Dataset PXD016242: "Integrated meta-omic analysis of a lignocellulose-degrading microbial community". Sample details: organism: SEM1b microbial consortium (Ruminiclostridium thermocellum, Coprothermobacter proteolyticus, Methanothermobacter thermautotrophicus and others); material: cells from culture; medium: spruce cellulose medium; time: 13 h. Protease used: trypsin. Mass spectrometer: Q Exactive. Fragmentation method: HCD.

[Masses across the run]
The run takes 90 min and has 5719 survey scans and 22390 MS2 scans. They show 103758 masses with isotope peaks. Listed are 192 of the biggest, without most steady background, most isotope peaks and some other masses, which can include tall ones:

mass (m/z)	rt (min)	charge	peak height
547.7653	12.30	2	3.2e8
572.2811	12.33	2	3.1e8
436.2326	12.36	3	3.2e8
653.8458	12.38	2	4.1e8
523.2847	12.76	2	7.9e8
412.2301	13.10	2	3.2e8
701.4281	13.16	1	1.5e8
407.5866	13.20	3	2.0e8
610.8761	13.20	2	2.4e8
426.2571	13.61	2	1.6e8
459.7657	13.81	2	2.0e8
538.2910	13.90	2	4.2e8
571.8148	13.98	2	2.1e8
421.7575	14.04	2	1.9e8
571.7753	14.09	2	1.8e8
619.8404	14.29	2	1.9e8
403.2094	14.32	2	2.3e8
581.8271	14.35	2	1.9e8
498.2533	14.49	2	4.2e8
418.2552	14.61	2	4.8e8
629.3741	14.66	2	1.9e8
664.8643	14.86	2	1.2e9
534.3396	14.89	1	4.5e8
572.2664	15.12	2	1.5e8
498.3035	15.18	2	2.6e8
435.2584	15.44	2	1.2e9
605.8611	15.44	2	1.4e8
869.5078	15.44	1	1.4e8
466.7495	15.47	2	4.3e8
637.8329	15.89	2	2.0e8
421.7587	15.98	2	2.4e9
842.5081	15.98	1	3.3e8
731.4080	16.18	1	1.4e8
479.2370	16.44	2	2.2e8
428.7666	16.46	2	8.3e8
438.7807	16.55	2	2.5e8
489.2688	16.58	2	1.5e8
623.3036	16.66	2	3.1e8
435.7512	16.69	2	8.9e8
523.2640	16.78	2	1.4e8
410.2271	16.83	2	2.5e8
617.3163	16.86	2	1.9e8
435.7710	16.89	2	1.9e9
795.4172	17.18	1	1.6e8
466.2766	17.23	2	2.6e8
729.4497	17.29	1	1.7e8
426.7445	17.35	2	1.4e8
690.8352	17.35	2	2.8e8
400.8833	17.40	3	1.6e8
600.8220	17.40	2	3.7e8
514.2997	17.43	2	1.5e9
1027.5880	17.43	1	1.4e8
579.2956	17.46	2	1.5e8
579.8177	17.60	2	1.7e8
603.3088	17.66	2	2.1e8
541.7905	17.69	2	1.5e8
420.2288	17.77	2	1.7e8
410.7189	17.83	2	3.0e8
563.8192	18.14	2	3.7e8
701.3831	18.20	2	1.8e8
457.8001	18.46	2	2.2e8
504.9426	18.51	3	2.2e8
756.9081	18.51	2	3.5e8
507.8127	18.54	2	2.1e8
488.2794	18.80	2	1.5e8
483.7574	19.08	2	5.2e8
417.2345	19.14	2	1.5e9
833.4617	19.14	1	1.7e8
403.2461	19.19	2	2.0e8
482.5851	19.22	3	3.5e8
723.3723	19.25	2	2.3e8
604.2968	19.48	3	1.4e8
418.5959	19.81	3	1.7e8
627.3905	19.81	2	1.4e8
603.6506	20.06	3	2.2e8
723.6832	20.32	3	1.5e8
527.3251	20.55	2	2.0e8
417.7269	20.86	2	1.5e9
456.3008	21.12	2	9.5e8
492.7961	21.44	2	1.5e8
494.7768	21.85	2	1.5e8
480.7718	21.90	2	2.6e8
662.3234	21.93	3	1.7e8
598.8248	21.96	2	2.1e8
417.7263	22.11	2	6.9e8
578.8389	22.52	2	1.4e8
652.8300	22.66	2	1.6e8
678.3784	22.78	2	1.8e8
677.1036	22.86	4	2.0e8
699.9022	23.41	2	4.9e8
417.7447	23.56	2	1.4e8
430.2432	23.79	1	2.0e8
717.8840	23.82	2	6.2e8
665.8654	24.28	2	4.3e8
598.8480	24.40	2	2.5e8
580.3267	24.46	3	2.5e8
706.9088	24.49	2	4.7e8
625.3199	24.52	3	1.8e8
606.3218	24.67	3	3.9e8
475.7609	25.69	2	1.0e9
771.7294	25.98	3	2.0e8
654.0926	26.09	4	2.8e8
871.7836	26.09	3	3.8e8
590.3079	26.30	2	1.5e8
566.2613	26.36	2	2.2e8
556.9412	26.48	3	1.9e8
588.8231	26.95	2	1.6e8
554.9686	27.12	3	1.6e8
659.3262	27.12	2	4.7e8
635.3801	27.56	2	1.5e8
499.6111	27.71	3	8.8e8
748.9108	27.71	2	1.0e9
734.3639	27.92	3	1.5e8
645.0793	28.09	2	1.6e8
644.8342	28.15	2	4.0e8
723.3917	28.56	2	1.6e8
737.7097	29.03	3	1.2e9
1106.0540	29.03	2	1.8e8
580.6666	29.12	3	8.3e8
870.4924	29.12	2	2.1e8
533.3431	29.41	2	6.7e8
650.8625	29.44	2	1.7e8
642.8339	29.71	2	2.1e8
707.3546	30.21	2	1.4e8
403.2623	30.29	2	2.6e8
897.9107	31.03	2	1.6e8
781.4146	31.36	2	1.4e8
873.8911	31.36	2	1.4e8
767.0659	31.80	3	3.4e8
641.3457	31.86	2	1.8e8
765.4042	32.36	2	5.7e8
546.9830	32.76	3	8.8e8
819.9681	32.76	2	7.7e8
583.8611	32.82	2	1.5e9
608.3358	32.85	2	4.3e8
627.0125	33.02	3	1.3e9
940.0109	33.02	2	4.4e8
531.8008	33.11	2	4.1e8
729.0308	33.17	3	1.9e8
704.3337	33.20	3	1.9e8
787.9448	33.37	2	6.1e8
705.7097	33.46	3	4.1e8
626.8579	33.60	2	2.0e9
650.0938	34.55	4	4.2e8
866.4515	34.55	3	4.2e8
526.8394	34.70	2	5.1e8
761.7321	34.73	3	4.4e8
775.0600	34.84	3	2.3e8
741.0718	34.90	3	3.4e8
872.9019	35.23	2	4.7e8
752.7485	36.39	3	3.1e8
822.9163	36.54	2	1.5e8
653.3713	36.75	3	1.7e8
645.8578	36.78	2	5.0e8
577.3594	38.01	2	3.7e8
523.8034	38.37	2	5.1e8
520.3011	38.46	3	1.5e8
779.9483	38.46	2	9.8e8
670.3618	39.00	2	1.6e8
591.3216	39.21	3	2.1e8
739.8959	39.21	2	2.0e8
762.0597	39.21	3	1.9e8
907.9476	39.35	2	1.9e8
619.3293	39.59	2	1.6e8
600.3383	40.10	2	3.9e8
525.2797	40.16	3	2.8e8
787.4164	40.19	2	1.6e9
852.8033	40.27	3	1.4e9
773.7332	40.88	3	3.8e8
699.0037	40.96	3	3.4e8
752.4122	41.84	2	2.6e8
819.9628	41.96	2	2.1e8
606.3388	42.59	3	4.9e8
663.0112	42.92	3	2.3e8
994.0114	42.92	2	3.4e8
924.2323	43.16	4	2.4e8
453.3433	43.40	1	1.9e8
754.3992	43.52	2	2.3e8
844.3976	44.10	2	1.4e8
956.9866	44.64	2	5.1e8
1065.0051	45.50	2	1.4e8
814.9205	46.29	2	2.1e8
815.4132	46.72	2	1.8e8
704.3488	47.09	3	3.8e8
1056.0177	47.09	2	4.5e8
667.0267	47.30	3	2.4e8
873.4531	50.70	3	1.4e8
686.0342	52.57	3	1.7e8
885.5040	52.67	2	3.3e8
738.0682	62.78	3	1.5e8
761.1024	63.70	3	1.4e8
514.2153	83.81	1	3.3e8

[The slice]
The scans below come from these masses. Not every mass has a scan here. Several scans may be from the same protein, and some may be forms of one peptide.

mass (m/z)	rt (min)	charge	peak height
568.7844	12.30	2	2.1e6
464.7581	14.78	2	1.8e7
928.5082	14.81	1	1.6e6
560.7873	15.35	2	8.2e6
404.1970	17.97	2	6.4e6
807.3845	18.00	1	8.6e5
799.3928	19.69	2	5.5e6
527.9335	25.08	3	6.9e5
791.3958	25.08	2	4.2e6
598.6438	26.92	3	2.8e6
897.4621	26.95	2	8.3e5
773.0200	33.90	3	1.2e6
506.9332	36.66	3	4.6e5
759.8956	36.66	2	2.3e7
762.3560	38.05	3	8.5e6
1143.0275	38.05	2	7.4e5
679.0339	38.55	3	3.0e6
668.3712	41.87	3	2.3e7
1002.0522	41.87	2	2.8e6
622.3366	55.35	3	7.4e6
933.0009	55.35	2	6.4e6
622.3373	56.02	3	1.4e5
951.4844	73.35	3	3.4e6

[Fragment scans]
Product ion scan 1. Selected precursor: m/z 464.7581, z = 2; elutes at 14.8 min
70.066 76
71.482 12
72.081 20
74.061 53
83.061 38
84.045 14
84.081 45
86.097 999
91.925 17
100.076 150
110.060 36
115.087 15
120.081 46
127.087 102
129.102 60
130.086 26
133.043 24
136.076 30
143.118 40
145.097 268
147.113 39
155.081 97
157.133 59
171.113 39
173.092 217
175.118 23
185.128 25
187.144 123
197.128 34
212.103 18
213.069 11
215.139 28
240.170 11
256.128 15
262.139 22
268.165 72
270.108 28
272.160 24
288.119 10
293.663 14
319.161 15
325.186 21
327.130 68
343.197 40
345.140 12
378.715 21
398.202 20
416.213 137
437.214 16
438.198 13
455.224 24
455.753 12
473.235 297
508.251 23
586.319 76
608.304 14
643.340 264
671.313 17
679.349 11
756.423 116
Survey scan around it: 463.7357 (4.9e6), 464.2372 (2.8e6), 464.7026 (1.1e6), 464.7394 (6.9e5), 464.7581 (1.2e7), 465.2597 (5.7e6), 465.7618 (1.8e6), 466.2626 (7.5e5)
Assigned peaks: 147.113 -> y1+, 262.139 -> y2+, 319.161 -> y3+, 416.213 -> y4+, 473.235 -> y5+, 586.319 -> y6+, 293.663 -> y6++, 643.340 -> y7+, 756.423 -> y8+, 378.715 -> y8++, 173.092 -> b2+, 343.197 -> b4+, 129.102 -> y1-H2O+, 130.086 -> y1-NH3+, 398.202 -> y4-H2O+, 455.224 -> y5-H2O+, 155.081 -> b2-H2O+, 268.165 -> b3-H2O+, 325.186 -> b4-H2O+, 145.097 -> a2+, 455.753 -> precursor-H2O++, 143.118 -> int(LG-CO), 171.113 -> int(LG), 187.144 -> int(TL-CO), 197.128 -> int(TL-H2O), 212.103 -> int(GPG), 215.139 -> int(TL), 270.108 -> int(PGD), 272.160 -> int(TLG), 327.130 -> int(GPGD), 70.066 -> imm. P, 74.061 -> imm. T, 84.081 -> imm. K-NH3, 86.097 -> imm. L/I
Hits: {"ATLGIGPGDK": "99%"}
Source protein: 5,10-methylenetetrahydromethanopterin reductase (mer, O27784, Methanothermobacter thermautotrophicus)

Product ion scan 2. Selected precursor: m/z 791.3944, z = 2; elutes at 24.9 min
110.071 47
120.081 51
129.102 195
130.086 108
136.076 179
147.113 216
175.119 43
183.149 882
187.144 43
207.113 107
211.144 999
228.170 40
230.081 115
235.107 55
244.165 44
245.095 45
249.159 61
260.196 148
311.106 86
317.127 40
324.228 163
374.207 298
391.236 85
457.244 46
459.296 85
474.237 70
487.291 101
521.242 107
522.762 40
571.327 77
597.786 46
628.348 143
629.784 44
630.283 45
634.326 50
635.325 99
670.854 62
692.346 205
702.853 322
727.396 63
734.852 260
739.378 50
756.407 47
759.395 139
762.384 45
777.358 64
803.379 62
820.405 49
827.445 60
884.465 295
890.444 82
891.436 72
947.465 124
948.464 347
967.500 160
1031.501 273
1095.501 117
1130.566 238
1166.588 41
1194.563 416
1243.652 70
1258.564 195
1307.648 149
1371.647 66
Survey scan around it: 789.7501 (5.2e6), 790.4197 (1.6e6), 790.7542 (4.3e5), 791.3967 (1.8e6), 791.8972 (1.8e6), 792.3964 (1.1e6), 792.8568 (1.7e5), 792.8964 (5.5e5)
Assigned peaks: 147.113 -> y1+, 260.196 -> y2+, 391.236 -> y3+, 635.325 -> y5+, 692.346 -> y6+, 820.405 -> y7+, 891.436 -> y8+, 948.464 -> y9+, 1095.501 -> y10+, 1258.564 -> y11+, 629.784 -> y11++, 1371.647 -> y12+, 734.852 -> y13++, 211.144 -> b2+, 324.228 -> b3+, 487.291 -> b4+, 634.326 -> b5+, 762.384 -> b7+, 890.444 -> b8+, 947.465 -> b9+, 129.102 -> y1-H2O+, 130.086 -> y1-NH3+, 374.207 -> y3-NH3+, 521.242 -> y4-NH3+, 571.327 -> y5-CH4SO+, 628.348 -> y6-CH4SO+, 756.407 -> y7-CH4SO+, 803.379 -> y7-NH3+, 827.445 -> y8-CH4SO+, 884.465 -> y9-CH4SO+, 1031.501 -> y10-CH4SO+, 1194.563 -> y11-CH4SO+, 597.786 -> y11-CH4SO++, 1307.648 -> y12-CH4SO+, 702.853 -> y13-CH4SO++, 183.149 -> a2+, 459.296 -> a4+, 759.395 -> precursor-CH4SO++, 245.095 -> int(PM[Oxidation]), 311.106 -> int(YM[Oxidation]), 136.076 -> imm. Y, 630.283 -> y11++ 13C
Hits: {"IPIYM[Oxidation]GAQGPM[Oxidation]MLK": "95%"}
Source protein: 5,10-methylenetetrahydromethanopterin reductase (mer, O27784, Methanothermobacter thermautotrophicus)

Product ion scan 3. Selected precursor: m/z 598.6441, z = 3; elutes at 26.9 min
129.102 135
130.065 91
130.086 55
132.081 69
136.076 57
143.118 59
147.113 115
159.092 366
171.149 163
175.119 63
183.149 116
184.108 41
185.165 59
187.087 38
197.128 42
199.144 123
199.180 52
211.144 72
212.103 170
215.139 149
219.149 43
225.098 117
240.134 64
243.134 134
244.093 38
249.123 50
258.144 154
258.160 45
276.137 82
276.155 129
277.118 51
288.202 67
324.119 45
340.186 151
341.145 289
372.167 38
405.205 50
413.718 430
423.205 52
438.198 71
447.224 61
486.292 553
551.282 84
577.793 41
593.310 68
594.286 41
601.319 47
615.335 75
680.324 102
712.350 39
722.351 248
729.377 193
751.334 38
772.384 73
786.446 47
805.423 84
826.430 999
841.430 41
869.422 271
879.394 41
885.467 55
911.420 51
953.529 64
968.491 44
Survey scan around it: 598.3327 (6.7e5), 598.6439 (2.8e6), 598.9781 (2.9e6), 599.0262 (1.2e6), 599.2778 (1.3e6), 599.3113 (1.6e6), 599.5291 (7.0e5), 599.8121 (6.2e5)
Assigned peaks: 147.113 -> y1+, 276.155 -> y2+, 486.292 -> y4+, 615.335 -> y5+, 729.377 -> y6+, 826.430 -> y7+, 413.718 -> y7++, 276.137 -> b2+, 423.205 -> b3+, 593.310 -> b5+, 722.351 -> b6+, 869.422 -> b7+, 968.491 -> b8+, 129.102 -> y1-H2O+, 130.086 -> y1-NH3+, 258.144 -> y2-H2O+, 712.350 -> y6-NH3+, 405.205 -> y7-NH3++, 805.423 -> b7-CH4SO+, 841.430 -> a7+, 183.149 -> int(PI-CO), 184.108 -> int(PN-CO), 197.128 -> int(VP), 211.144 -> int(PI), 212.103 -> int(PN), 215.139 -> int(IE-CO), 243.134 -> int(IE), 244.093 -> int(NE), 249.123 -> int(EF-CO), 277.118 -> int(EF), 340.186 -> int(EPI), 341.145 -> int(PNE), 438.198 -> int(PNEP), 447.224 -> int(FGIE), 551.282 -> int(PNEPI), 680.324 -> int(PNEPIE)
Hits: {"M[Oxidation]KFGIEFVPNEPIEK": "99%"}
Source protein: 5,10-methylenetetrahydromethanopterin reductase (mer, O27784, Methanothermobacter thermautotrophicus)

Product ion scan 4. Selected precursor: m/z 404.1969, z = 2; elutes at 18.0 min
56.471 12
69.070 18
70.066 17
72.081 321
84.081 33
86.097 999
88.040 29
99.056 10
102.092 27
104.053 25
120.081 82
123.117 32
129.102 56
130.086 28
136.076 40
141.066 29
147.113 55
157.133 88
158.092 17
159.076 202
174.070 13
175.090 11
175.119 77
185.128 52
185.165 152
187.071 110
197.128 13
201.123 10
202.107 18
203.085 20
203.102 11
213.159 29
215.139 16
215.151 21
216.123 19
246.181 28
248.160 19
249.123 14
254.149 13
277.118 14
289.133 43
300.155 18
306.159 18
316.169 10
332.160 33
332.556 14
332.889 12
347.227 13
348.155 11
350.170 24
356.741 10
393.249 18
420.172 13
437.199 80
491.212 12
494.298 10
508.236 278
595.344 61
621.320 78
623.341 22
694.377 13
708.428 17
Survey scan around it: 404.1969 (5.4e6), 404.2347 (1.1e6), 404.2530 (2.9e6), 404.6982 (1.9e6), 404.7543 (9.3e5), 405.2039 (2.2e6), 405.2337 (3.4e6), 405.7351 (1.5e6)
Assigned peaks: 175.119 -> y1+, 306.159 -> y2+, 437.199 -> y3+, 508.236 -> y4+, 621.320 -> y5+, 187.071 -> b2+, 300.155 -> b3+, 158.092 -> y1-NH3+, 289.133 -> y2-NH3+, 420.172 -> y3-NH3+, 491.212 -> y4-NH3+, 88.040 -> a1+, 159.076 -> a2+, 157.133 -> int(AI-CO), 175.090 -> int(AM-CO), 185.128 -> int(AI), 203.085 -> int(AM), 316.169 -> int(IAM), 86.097 -> imm. L/I, 104.053 -> imm. M
Hits: {"DAIAMMR": "99%"}
Source protein: 5,10-methylenetetrahydromethanopterin reductase (mer, O27784, Methanothermobacter thermautotrophicus)

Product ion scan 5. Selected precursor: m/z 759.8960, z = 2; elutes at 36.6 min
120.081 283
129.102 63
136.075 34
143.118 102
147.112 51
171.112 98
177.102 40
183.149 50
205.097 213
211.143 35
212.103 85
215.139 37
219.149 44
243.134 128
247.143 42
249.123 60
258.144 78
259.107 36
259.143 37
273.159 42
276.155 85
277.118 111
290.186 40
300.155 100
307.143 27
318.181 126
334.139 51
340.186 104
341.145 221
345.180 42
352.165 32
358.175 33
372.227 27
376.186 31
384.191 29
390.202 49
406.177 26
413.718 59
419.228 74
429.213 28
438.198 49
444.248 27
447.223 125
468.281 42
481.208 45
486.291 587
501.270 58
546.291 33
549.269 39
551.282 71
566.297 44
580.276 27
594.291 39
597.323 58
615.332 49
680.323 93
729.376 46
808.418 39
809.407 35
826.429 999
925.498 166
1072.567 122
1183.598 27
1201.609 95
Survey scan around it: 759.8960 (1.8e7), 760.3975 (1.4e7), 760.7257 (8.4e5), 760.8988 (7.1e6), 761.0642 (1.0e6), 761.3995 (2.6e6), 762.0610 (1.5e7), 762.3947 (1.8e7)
Relative to scan 3, the neutral mass is about 275.13 Da lighter. Shared peaks include that scan's y1+, y2+, y4+, y5+, y6+, y7+ and y7++. Moved by the same mass: that scan's b5+ to 318.181 (b3+ here), b6+ to 447.223 (b4+ here), b7+ to 594.291 (b5+ here).
Assigned peaks: 147.112 -> y1+, 276.155 -> y2+, 486.291 -> y4+, 615.332 -> y5+, 729.376 -> y6+, 826.429 -> y7+, 413.718 -> y7++, 925.498 -> y8+, 1072.567 -> y9+, 1201.609 -> y10+, 205.097 -> b2+, 318.181 -> b3+, 447.223 -> b4+, 594.291 -> b5+, 129.102 -> y1-H2O+, 258.144 -> y2-H2O+, 468.281 -> y4-H2O+, 597.323 -> y5-H2O+, 808.418 -> y7-H2O+, 809.407 -> y7-NH3+, 1183.598 -> y10-H2O+, 429.213 -> b4-H2O+, 177.102 -> a2+, 290.186 -> a3+, 419.228 -> a4+, 566.297 -> a5+, 143.118 -> int(GI-CO), 171.112 -> int(GI), 183.149 -> int(PI-CO), 211.143 -> int(PI), 212.103 -> int(PN), 215.139 -> int(IE-CO), 219.149 -> int(FV-CO), 243.134 -> int(IE), 247.143 -> int(FV), 249.123 -> int(EF-CO), 259.107 -> int(EF-H2O), 277.118 -> int(EF), 300.155 -> int(GIE), 340.186 -> int(EPI), 341.145 -> int(PNE), 358.175 -> int(EFV-H2O), 376.186 -> int(EFV), 390.202 -> int(IEF), 438.198 -> int(PNEP), 551.282 -> int(PNEPI), 680.323 -> int(PNEPIE), 120.081 -> imm. F
Hits: {"FGIEFVPNEPIEK": "99%"}
Source protein: 5,10-methylenetetrahydromethanopterin reductase (mer, O27784, Methanothermobacter thermautotrophicus)

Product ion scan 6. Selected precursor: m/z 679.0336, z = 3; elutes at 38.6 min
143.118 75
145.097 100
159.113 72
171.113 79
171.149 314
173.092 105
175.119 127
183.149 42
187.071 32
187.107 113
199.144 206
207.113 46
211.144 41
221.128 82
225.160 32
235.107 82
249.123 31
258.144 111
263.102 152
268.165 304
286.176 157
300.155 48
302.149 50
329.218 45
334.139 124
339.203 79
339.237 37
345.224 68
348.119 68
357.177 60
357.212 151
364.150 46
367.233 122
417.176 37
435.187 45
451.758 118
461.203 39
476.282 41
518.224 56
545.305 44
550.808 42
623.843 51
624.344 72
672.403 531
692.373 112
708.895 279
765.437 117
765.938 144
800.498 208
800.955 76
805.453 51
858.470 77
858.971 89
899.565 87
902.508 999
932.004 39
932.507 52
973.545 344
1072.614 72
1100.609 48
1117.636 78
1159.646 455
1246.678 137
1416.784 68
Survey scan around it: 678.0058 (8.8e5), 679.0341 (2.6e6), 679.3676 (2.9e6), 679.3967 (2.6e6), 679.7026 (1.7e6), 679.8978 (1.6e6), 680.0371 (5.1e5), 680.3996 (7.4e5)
Assigned peaks: 175.119 -> y1+, 476.282 -> y4+, 672.403 -> y6+, 800.498 -> y7+, 899.565 -> y8+, 1117.636 -> y9+, 1246.678 -> y10+, 623.843 -> y10++, 1416.784 -> y12+, 708.895 -> y12++, 765.437 -> y13++, 800.955 -> y14++, 858.470 -> y15++, 932.004 -> y16++, 173.092 -> b2+, 435.187 -> b4+, 1100.609 -> y9-NH3+, 550.808 -> y9-NH3++, 302.149 -> b3-H2O+, 417.176 -> b4-H2O+, 145.097 -> a2+, 300.155 -> int(DAL), 334.139 -> int(FDA), 357.177 -> int(DALG), 364.150 -> int(TFD), 461.203 -> int(IEW[Dioxidation]), 518.224 -> int(GIEW[Dioxidation]), 624.344 -> y10++ 13C, 765.938 -> y13++ 13C, 858.971 -> y15++ 13C, 932.507 -> y16++ 13C
Hits: {"ATFDALGIEW[Dioxidation]VKPVSTIR": "90%"}
Source protein: 5,10-methylenetetrahydromethanopterin reductase (mer, O27784, Methanothermobacter thermautotrophicus)

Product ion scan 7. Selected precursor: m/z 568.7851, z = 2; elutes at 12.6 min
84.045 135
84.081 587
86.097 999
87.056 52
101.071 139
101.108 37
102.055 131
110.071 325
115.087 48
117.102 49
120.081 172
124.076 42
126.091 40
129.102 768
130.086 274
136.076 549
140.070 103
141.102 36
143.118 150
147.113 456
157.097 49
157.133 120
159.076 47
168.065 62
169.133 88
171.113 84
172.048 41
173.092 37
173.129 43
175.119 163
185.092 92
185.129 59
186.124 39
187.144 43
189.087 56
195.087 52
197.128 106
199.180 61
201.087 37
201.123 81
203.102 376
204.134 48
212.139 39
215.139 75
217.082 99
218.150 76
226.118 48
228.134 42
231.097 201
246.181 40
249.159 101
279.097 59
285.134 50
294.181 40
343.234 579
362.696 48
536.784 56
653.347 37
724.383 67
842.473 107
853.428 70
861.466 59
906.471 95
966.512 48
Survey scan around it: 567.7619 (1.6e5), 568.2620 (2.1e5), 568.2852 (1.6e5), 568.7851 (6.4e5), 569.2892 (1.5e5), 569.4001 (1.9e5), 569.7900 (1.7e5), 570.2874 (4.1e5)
Assigned peaks: 147.113 -> y1+, 246.181 -> y2+, 906.471 -> y9+, 231.097 -> b2+, 129.102 -> y1-H2O+, 130.086 -> y1-NH3+, 842.473 -> y9-CH4SO+, 203.102 -> a2+, 536.784 -> precursor-CH4SO++, 84.045 -> imm. E-H2O, 84.081 -> imm. K-NH3, 86.097 -> imm. L/I, 101.071 -> imm. Q, 101.108 -> imm. K, 102.055 -> imm. E
Hits: {"TESGAQLM[Oxidation]GVK": "90%"}
Source protein: 5,10-methylenetetrahydromethanopterin reductase (mer, O27784, Methanothermobacter thermautotrophicus)

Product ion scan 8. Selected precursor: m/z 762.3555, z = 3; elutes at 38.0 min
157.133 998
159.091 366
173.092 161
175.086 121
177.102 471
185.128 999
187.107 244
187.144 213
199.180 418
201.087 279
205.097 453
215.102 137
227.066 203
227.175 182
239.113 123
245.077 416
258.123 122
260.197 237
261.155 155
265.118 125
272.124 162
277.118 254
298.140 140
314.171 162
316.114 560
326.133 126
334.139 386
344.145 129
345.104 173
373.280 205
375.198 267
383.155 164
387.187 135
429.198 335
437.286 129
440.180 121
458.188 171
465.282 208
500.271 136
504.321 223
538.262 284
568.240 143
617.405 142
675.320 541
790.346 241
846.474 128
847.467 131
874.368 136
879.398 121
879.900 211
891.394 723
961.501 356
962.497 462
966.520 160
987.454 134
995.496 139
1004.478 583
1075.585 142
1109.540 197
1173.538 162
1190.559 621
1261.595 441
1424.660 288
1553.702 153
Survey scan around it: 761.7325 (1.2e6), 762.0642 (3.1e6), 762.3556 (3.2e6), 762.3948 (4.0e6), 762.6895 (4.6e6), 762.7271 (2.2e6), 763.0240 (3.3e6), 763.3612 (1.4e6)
Assigned peaks: 261.155 -> y2+, 375.198 -> y3+, 538.262 -> y4+, 675.320 -> y5+, 790.346 -> y6+, 891.394 -> y7+, 1004.478 -> y8+, 1190.559 -> y9+, 1261.595 -> y10+, 1424.660 -> y11+, 1553.702 -> y12+, 879.398 -> y14++, 185.128 -> b2+, 314.171 -> b3+, 429.198 -> b4+, 874.368 -> y7-NH3+, 987.454 -> y8-NH3+, 1173.538 -> y9-NH3+, 157.133 -> a2+, 173.092 -> int(AE-CO), 177.102 -> int(GF-CO), 187.107 -> int(DV-CO), 201.087 -> int(AE), 205.097 -> int(GF), 215.102 -> int(DV), 227.066 -> int(ED-H2O), 245.077 -> int(ED), 258.123 -> int(AW), 272.124 -> int(DVG), 277.118 -> int(FE), 316.114 -> int(AED), 326.133 -> int(EDV-H2O), 334.139 -> int(GFE), 344.145 -> int(EDV), 440.180 -> int(FEY), 159.091 -> imm. W, 879.900 -> y14++ 13C
Hits: {"LAEDVGFEYAWITDHYNNK": "99%"}
Source protein: 5,10-methylenetetrahydromethanopterin reductase (mer, O27784, Methanothermobacter thermautotrophicus)

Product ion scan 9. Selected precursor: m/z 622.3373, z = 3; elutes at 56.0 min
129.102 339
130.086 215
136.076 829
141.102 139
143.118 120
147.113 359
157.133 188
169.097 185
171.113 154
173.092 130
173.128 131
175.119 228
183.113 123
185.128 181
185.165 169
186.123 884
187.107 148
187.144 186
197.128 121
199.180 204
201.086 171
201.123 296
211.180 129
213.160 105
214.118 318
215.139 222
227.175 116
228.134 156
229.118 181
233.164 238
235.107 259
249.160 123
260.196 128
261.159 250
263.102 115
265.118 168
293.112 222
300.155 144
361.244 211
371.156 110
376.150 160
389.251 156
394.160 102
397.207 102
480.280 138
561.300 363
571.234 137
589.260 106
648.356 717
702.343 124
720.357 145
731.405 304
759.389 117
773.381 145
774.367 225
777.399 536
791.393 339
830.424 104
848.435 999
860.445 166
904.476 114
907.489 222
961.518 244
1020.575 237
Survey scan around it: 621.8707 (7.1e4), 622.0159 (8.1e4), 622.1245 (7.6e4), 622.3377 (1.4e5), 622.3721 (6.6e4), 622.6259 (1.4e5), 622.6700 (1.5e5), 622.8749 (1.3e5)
Assigned peaks: 147.113 -> y1+, 260.196 -> y2+, 361.244 -> y3+, 648.356 -> y6+, 777.399 -> y7+, 848.435 -> y8+, 961.518 -> y9+, 214.118 -> b2+, 720.357 -> b6+, 791.393 -> b7+, 904.476 -> b8+, 129.102 -> y1-H2O+, 130.086 -> y1-NH3+, 759.389 -> y7-H2O+, 830.424 -> y8-H2O+, 589.260 -> b5-H2O+, 702.343 -> b6-H2O+, 773.381 -> b7-H2O+, 774.367 -> b7-NH3+, 186.123 -> a2+, 157.133 -> int(LA-CO), 173.092 -> int(AE-CO), 185.128 -> int(LA), 187.144 -> int(TL-CO), 197.128 -> int(TL-H2O), 199.180 -> int(LI-CO), 201.086 -> int(AE), 215.139 -> int(TL), 227.175 -> int(LI), 265.118 -> int(YE-CO), 293.112 -> int(YE), 376.150 -> int(YET-H2O), 394.160 -> int(YET), 136.076 -> imm. Y
Hits: {"NVYETLALIAEGTETIK": "99%"}
Source protein: 5,10-methylenetetrahydromethanopterin reductase (mer, O27784, Methanothermobacter thermautotrophicus)

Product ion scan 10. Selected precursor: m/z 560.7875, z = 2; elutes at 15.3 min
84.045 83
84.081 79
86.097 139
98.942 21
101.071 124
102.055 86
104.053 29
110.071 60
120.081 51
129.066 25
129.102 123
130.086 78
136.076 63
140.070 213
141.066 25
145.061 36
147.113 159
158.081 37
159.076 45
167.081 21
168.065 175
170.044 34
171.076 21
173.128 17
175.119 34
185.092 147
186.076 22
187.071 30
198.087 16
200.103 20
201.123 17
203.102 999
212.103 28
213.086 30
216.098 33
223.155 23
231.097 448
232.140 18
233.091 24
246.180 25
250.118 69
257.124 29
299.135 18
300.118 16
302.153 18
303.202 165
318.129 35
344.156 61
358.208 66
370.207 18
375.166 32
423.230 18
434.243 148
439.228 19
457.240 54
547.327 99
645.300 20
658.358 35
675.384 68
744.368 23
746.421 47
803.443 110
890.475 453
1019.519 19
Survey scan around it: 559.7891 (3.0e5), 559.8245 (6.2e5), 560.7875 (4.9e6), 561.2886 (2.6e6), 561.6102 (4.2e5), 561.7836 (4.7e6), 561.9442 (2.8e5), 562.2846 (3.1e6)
Relative to scan 7, the neutral mass is about 16.00 Da lighter. Shared peaks include that scan's b2+, y1+ and y2+. Shifted by that mass: scan 7's y9+ to 890.475.
Assigned peaks: 147.113 -> y1+, 246.180 -> y2+, 303.202 -> y3+, 434.243 -> y4+, 547.327 -> y5+, 675.384 -> y6+, 746.421 -> y7+, 803.443 -> y8+, 890.475 -> y9+, 1019.519 -> y10+, 231.097 -> b2+, 318.129 -> b3+, 129.102 -> y1-H2O+, 130.086 -> y1-NH3+, 658.358 -> y6-NH3+, 213.086 -> b2-H2O+, 300.118 -> b3-H2O+, 203.102 -> a2+, 129.066 -> int(GA), 145.061 -> int(SG), 198.087 -> int(SGA-H2O), 200.103 -> int(AQ), 216.098 -> int(SGA), 257.124 -> int(GAQ), 302.153 -> int(LMG), 344.156 -> int(SGAQ), 370.207 -> int(GAQL), 84.045 -> imm. E-H2O, 84.081 -> imm. K-NH3, 86.097 -> imm. L/I, 101.071 -> imm. Q, 102.055 -> imm. E, 104.053 -> imm. M
Hits: {"TESGAQLMGVK": "99%"}
Source protein: 5,10-methylenetetrahydromethanopterin reductase (mer, O27784, Methanothermobacter thermautotrophicus)

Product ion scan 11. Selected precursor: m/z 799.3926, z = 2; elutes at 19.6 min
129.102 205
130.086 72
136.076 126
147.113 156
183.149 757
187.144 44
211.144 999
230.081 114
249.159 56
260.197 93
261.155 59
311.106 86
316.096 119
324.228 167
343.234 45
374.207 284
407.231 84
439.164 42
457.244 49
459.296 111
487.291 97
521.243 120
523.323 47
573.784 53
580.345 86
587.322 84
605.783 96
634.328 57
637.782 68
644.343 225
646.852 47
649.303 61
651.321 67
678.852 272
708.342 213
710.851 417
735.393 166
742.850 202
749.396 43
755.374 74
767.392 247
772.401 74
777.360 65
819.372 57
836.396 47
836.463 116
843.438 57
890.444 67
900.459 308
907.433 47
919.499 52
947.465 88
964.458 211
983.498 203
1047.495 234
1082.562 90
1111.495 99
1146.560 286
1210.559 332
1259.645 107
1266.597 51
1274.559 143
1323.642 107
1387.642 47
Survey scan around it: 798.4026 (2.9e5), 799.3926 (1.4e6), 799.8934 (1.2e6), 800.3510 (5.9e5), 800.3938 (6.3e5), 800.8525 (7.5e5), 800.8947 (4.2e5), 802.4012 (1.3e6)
Relative to scan 2, the neutral mass is about 16.00 Da heavier. Shared peaks include that scan's b2+, b3+, b4+, b5+, b8+, b9+, y1+ and y2+. Shifted by that mass: scan 2's y5+ to 651.321, y6+ to 708.342, y7+ to 836.396, y8+ to 907.433, y9+ to 964.458.
Assigned peaks: 147.113 -> y1+, 260.197 -> y2+, 651.321 -> y5+, 708.342 -> y6+, 836.396 -> y7+, 907.433 -> y8+, 964.458 -> y9+, 1111.495 -> y10+, 1274.559 -> y11+, 637.782 -> y11++, 1387.642 -> y12+, 742.850 -> y13++, 211.144 -> b2+, 324.228 -> b3+, 487.291 -> b4+, 634.328 -> b5+, 890.444 -> b8+, 947.465 -> b9+, 129.102 -> y1-H2O+, 130.086 -> y1-NH3+, 374.207 -> y3-NH3+, 819.372 -> y7-NH3+, 1047.495 -> y10-CH4SO+, 1210.559 -> y11-CH4SO+, 605.783 -> y11-CH4SO++, 1323.642 -> y12-CH4SO+, 710.851 -> y13-CH4SO++, 183.149 -> a2+, 459.296 -> a4+, 767.392 -> precursor-CH4SO++, 311.106 -> int(YM[Oxidation]), 439.164 -> int(YM[Oxidation]GA), 521.243 -> int(PIYM[Oxidation]), 649.303 -> int(PIYM[Oxidation]GA), 136.076 -> imm. Y
Hits: {"IPIYM[Oxidation]GAQGPM[Dioxidation]MLK": "50%", "IPIYM[Oxidation]GAQGPMM[Dioxidation]LK": "35%"}
The site of the modification is ambiguous.
Source protein: 5,10-methylenetetrahydromethanopterin reductase (mer, O27784, Methanothermobacter thermautotrophicus)

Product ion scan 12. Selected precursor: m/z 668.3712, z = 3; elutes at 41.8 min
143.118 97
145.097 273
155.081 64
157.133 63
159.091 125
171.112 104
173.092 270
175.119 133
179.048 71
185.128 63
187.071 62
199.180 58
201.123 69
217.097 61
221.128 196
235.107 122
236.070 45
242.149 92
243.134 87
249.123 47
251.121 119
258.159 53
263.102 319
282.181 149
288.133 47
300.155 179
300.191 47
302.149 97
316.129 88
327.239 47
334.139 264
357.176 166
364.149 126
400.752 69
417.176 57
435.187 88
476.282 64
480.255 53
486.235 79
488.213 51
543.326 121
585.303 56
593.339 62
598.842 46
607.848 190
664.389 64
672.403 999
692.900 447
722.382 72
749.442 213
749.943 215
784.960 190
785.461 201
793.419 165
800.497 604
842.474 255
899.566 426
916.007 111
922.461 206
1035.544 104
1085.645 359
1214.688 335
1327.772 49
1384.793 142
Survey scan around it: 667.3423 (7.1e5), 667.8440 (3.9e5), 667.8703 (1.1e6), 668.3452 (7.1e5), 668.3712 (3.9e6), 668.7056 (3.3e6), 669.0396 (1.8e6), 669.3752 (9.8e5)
Relative to scan 6, this peptide measures about 31.99 Da lighter. Shared peaks include scan 6's b2+, b4+, y1+, y4+, y6+, y7+ and y8+. Moved by the same mass, divided by the ion's charge: that scan's y9+ to 1085.645, y10+ to 1214.688, y10++ to 607.848, y12+ to 1384.793, y12++ to 692.900.
Assigned peaks: 175.119 -> y1+, 476.282 -> y4+, 672.403 -> y6+, 800.497 -> y7+, 400.752 -> y7++, 899.566 -> y8+, 1085.645 -> y9+, 543.326 -> y9++, 1214.688 -> y10+, 607.848 -> y10++, 1327.772 -> y11+, 664.389 -> y11++, 1384.793 -> y12+, 692.900 -> y12++, 749.442 -> y13++, 784.960 -> y14++, 842.474 -> y15++, 916.007 -> y16++, 173.092 -> b2+, 435.187 -> b4+, 598.842 -> y10-H2O++, 155.081 -> b2-H2O+, 302.149 -> b3-H2O+, 417.176 -> b4-H2O+, 488.213 -> b5-H2O+, 145.097 -> a2+, 143.118 -> int(LG-CO), 157.133 -> int(AL-CO), 171.112 -> int(LG), 185.128 -> int(AL), 187.071 -> int(DA), 221.128 -> int(TF-CO), 235.107 -> int(FD-CO), 242.149 -> int(ALG), 243.134 -> int(IE), 249.123 -> int(TF), 263.102 -> int(FD), 288.133 -> int(EW-CO), 300.155 -> int(DAL), 316.129 -> int(EW), 334.139 -> int(FDA), 357.176 -> int(DALG), 364.149 -> int(TFD), 486.235 -> int(GIEW), 159.091 -> imm. W, 749.943 -> y13++ 13C, 785.461 -> y14++ 13C
Hits: {"ATFDALGIEWVKPVSTIR": "99%"}
Source protein: 5,10-methylenetetrahydromethanopterin reductase (mer, O27784, Methanothermobacter thermautotrophicus)

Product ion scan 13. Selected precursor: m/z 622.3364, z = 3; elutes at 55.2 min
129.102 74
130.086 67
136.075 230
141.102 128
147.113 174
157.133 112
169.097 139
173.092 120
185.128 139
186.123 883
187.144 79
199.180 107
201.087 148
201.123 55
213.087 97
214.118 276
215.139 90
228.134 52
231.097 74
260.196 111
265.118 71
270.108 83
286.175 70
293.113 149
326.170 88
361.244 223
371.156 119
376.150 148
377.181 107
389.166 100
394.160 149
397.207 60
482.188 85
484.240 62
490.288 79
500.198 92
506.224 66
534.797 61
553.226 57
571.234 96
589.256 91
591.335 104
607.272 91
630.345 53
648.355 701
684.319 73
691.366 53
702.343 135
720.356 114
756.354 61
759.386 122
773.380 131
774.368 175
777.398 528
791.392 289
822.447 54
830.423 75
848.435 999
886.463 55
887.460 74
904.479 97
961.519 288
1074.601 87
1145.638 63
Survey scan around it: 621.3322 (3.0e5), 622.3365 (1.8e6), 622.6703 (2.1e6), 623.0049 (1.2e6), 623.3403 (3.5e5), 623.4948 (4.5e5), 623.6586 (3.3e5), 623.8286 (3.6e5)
Same precursor as scan 9. Shared peaks include scan 9's b8+, y1+, y2+, y3+, y6+, y7+, y8+ and y9+.
Assigned peaks: 147.113 -> y1+, 260.196 -> y2+, 361.244 -> y3+, 490.288 -> y4+, 591.335 -> y5+, 648.355 -> y6+, 777.398 -> y7+, 848.435 -> y8+, 961.519 -> y9+, 1074.601 -> y10+, 1145.638 -> y11+, 214.118 -> b2+, 377.181 -> b3+, 506.224 -> b4+, 607.272 -> b5+, 720.356 -> b6+, 791.392 -> b7+, 904.479 -> b8+, 129.102 -> y1-H2O+, 130.086 -> y1-NH3+, 630.345 -> y6-H2O+, 759.386 -> y7-H2O+, 830.423 -> y8-H2O+, 589.256 -> b5-H2O+, 702.343 -> b6-H2O+, 773.380 -> b7-H2O+, 774.368 -> b7-NH3+, 886.463 -> b8-H2O+, 186.123 -> a2+, 157.133 -> int(LA-CO), 173.092 -> int(AE-CO), 185.128 -> int(LA), 187.144 -> int(TL-CO), 201.087 -> int(AE), 213.087 -> int(ET-H2O), 215.139 -> int(TL), 231.097 -> int(ET), 265.118 -> int(YE-CO), 286.175 -> int(TLA), 293.113 -> int(YE), 376.150 -> int(YET-H2O), 389.166 -> int(GTET), 394.160 -> int(YET), 136.075 -> imm. Y
Hits: {"NVYETLALIAEGTETIK": "99%"}
Source protein: 5,10-methylenetetrahydromethanopterin reductase (mer, O27784, Methanothermobacter thermautotrophicus)

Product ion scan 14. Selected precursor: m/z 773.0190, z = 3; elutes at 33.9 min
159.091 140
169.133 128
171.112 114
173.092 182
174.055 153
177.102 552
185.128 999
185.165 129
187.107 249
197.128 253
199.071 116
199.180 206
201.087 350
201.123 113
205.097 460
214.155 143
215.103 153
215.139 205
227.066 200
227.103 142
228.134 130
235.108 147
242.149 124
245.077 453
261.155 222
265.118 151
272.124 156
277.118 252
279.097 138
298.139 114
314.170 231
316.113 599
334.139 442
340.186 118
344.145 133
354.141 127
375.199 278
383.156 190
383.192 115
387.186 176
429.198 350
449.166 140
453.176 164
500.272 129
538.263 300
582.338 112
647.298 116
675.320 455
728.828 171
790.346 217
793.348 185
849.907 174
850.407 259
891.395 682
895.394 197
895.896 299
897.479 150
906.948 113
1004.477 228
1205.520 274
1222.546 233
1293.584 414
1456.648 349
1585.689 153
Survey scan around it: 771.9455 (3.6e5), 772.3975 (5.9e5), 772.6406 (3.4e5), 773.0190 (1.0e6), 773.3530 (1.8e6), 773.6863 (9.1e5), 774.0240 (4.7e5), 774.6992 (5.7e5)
Against scan 8, this peptide measures about 31.99 Da heavier. Shared peaks include that scan's b4+, y2+, y3+, y4+, y5+, y6+, y7+ and y8+. Moved by the same mass, divided by the ion's charge: that scan's y9+ to 1222.546, y10+ to 1293.584, y11+ to 1456.648, y12+ to 1585.689, y14++ to 895.394.
Assigned peaks: 261.155 -> y2+, 375.199 -> y3+, 538.263 -> y4+, 675.320 -> y5+, 790.346 -> y6+, 891.395 -> y7+, 1004.477 -> y8+, 1222.546 -> y9+, 1293.584 -> y10+, 647.298 -> y10++, 1456.648 -> y11+, 728.828 -> y11++, 1585.689 -> y12+, 793.348 -> y12++, 895.394 -> y14++, 185.128 -> b2+, 314.170 -> b3+, 429.198 -> b4+, 1205.520 -> y9-NH3+, 173.092 -> int(AE-CO), 177.102 -> int(GF-CO), 187.107 -> int(DV-CO), 197.128 -> int(IT-H2O), 201.087 -> int(AE), 205.097 -> int(GF), 215.103 -> int(DV), 215.139 -> int(IT), 227.066 -> int(ED-H2O), 235.108 -> int(YA), 245.077 -> int(ED), 272.124 -> int(DVG), 277.118 -> int(FE), 316.113 -> int(AED), 334.139 -> int(GFE), 344.145 -> int(EDV), 354.141 -> int(TDH), 453.176 -> int(YAW[Dioxidation]), 159.091 -> imm. W, 895.896 -> y14++ 13C
Hits: {"LAEDVGFEYAW[Dioxidation]ITDHYNNK": "90%"}
Source protein: 5,10-methylenetetrahydromethanopterin reductase (mer, O27784, Methanothermobacter thermautotrophicus)

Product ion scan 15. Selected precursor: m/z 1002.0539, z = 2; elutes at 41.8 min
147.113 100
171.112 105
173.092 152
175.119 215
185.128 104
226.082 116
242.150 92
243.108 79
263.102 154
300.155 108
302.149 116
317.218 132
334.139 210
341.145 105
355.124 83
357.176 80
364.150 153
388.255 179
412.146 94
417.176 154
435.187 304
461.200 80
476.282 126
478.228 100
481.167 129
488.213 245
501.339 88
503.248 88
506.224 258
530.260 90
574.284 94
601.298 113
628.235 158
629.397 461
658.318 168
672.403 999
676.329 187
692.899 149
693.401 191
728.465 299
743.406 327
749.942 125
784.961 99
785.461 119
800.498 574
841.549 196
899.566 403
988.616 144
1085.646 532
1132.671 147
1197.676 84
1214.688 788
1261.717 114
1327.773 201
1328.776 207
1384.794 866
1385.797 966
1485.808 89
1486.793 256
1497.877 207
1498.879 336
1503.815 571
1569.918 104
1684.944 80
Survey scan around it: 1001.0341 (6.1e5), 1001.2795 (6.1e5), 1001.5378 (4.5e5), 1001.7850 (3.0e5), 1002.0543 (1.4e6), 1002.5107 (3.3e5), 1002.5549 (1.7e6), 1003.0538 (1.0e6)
The same neutral mass as scan 12, in a different charge state and at about the same time. Shared peaks include scan 12's y7+, y8+, y9+, y10+, y11+, y12+, y12++ and y14++.
Assigned peaks: 175.119 -> y1+, 476.282 -> y4+, 672.403 -> y6+, 800.498 -> y7+, 899.566 -> y8+, 1085.646 -> y9+, 1214.688 -> y10+, 1327.773 -> y11+, 1384.794 -> y12+, 692.899 -> y12++, 1497.877 -> y13+, 784.961 -> y14++, 173.092 -> b2+, 435.187 -> b4+, 506.224 -> b5+, 676.329 -> b7+, 302.149 -> b3-H2O+, 417.176 -> b4-H2O+, 488.213 -> b5-H2O+, 601.298 -> b6-H2O+, 658.318 -> b7-H2O+, 478.228 -> a5+, 171.112 -> int(LG), 185.128 -> int(AL), 242.150 -> int(ALG), 263.102 -> int(FD), 300.155 -> int(DAL), 334.139 -> int(FDA), 357.176 -> int(DALG), 364.150 -> int(TFD), 693.401 -> y12++ 13C, 785.461 -> y14++ 13C, 1328.776 -> y11+ 13C, 1385.797 -> y12+ 13C, 1498.879 -> y13+ 13C
Hits: {"ATFDALGIEWVKPVSTIR": "99%"}
Source protein: 5,10-methylenetetrahydromethanopterin reductase (mer, O27784, Methanothermobacter thermautotrophicus)

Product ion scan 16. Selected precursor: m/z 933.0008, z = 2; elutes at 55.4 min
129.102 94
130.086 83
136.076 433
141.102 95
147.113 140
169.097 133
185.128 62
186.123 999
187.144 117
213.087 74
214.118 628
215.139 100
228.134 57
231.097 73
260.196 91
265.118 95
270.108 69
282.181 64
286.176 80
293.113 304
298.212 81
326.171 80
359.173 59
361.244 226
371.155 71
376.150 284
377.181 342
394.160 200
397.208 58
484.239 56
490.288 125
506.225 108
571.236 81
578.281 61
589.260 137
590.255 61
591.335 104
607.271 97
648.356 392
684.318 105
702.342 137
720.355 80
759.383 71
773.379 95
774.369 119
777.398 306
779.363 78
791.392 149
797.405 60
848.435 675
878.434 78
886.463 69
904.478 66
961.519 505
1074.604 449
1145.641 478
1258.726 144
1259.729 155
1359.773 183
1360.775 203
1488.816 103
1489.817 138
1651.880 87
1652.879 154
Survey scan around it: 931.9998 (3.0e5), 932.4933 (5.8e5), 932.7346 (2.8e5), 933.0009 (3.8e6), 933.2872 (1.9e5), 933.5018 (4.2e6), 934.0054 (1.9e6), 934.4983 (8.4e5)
Same neutral mass as scan 13, in a different charge state and at about the same time. The peaks in common include that scan's y4+, y5+, y6+, y7+, y8+, y9+, y10+ and y11+.
Assigned peaks: 147.113 -> y1+, 260.196 -> y2+, 361.244 -> y3+, 490.288 -> y4+, 591.335 -> y5+, 648.356 -> y6+, 777.398 -> y7+, 848.435 -> y8+, 961.519 -> y9+, 1074.604 -> y10+, 1145.641 -> y11+, 1258.726 -> y12+, 1359.773 -> y13+, 1488.816 -> y14+, 1651.880 -> y15+, 214.118 -> b2+, 377.181 -> b3+, 506.225 -> b4+, 607.271 -> b5+, 720.355 -> b6+, 791.392 -> b7+, 904.478 -> b8+, 129.102 -> y1-H2O+, 130.086 -> y1-NH3+, 759.383 -> y7-H2O+, 359.173 -> b3-H2O+, 589.260 -> b5-H2O+, 702.342 -> b6-H2O+, 773.379 -> b7-H2O+, 774.369 -> b7-NH3+, 886.463 -> b8-H2O+, 186.123 -> a2+, 185.128 -> int(LA), 187.144 -> int(TL-CO), 213.087 -> int(ET-H2O), 215.139 -> int(TL), 231.097 -> int(ET), 265.118 -> int(YE-CO), 286.176 -> int(TLA), 293.113 -> int(YE), 298.212 -> int(LAL), 376.150 -> int(YET-H2O), 394.160 -> int(YET), 136.076 -> imm. Y, 1259.729 -> y12+ 13C, 1360.775 -> y13+ 13C, 1489.817 -> y14+ 13C, 1652.879 -> y15+ 13C
Hits: {"NVYETLALIAEGTETIK": "99%"}
Source protein: 5,10-methylenetetrahydromethanopterin reductase (mer, O27784, Methanothermobacter thermautotrophicus)

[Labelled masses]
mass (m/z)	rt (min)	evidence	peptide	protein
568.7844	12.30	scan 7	TESGAQLM[Oxidation]GVK	mer
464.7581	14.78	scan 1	ATLGIGPGDK	mer
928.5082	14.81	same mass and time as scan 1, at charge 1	ATLGIGPGDK	mer
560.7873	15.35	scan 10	TESGAQLMGVK	mer
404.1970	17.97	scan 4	DAIAMMR	mer
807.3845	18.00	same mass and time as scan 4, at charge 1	DAIAMMR	mer
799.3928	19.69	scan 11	IPIYM[Oxidation]GAQGPM[Dioxidation]MLK (site uncertain)	mer
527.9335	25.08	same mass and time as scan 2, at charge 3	IPIYM[Oxidation]GAQGPM[Oxidation]MLK	mer
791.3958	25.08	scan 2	IPIYM[Oxidation]GAQGPM[Oxidation]MLK	mer
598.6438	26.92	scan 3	M[Oxidation]KFGIEFVPNEPIEK	mer
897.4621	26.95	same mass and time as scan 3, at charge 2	M[Oxidation]KFGIEFVPNEPIEK	mer
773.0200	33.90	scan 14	LAEDVGFEYAW[Dioxidation]ITDHYNNK	mer
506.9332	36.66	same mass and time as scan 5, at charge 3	FGIEFVPNEPIEK	mer
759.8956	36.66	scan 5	FGIEFVPNEPIEK	mer
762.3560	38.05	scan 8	LAEDVGFEYAWITDHYNNK	mer
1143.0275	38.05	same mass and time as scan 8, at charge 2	LAEDVGFEYAWITDHYNNK	mer
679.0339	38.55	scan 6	ATFDALGIEW[Dioxidation]VKPVSTIR	mer
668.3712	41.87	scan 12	ATFDALGIEWVKPVSTIR	mer
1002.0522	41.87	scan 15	ATFDALGIEWVKPVSTIR	mer
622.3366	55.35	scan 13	NVYETLALIAEGTETIK	mer
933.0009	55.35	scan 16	NVYETLALIAEGTETIK	mer
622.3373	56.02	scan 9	NVYETLALIAEGTETIK	mer
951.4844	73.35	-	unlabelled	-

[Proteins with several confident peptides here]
- Scans 1, 2, 3, 4, 5, 6, 7, 8, 9, 10, 11, 12, 13, 14, 15 and 16: 9 peptides of 5,10-methylenetetrahydromethanopterin reductase (mer, O27784, Methanothermobacter thermautotrophicus). These scans cover residues 1-15, 22-57, 88-122, 130-140 and 146-159 of its 321 residues.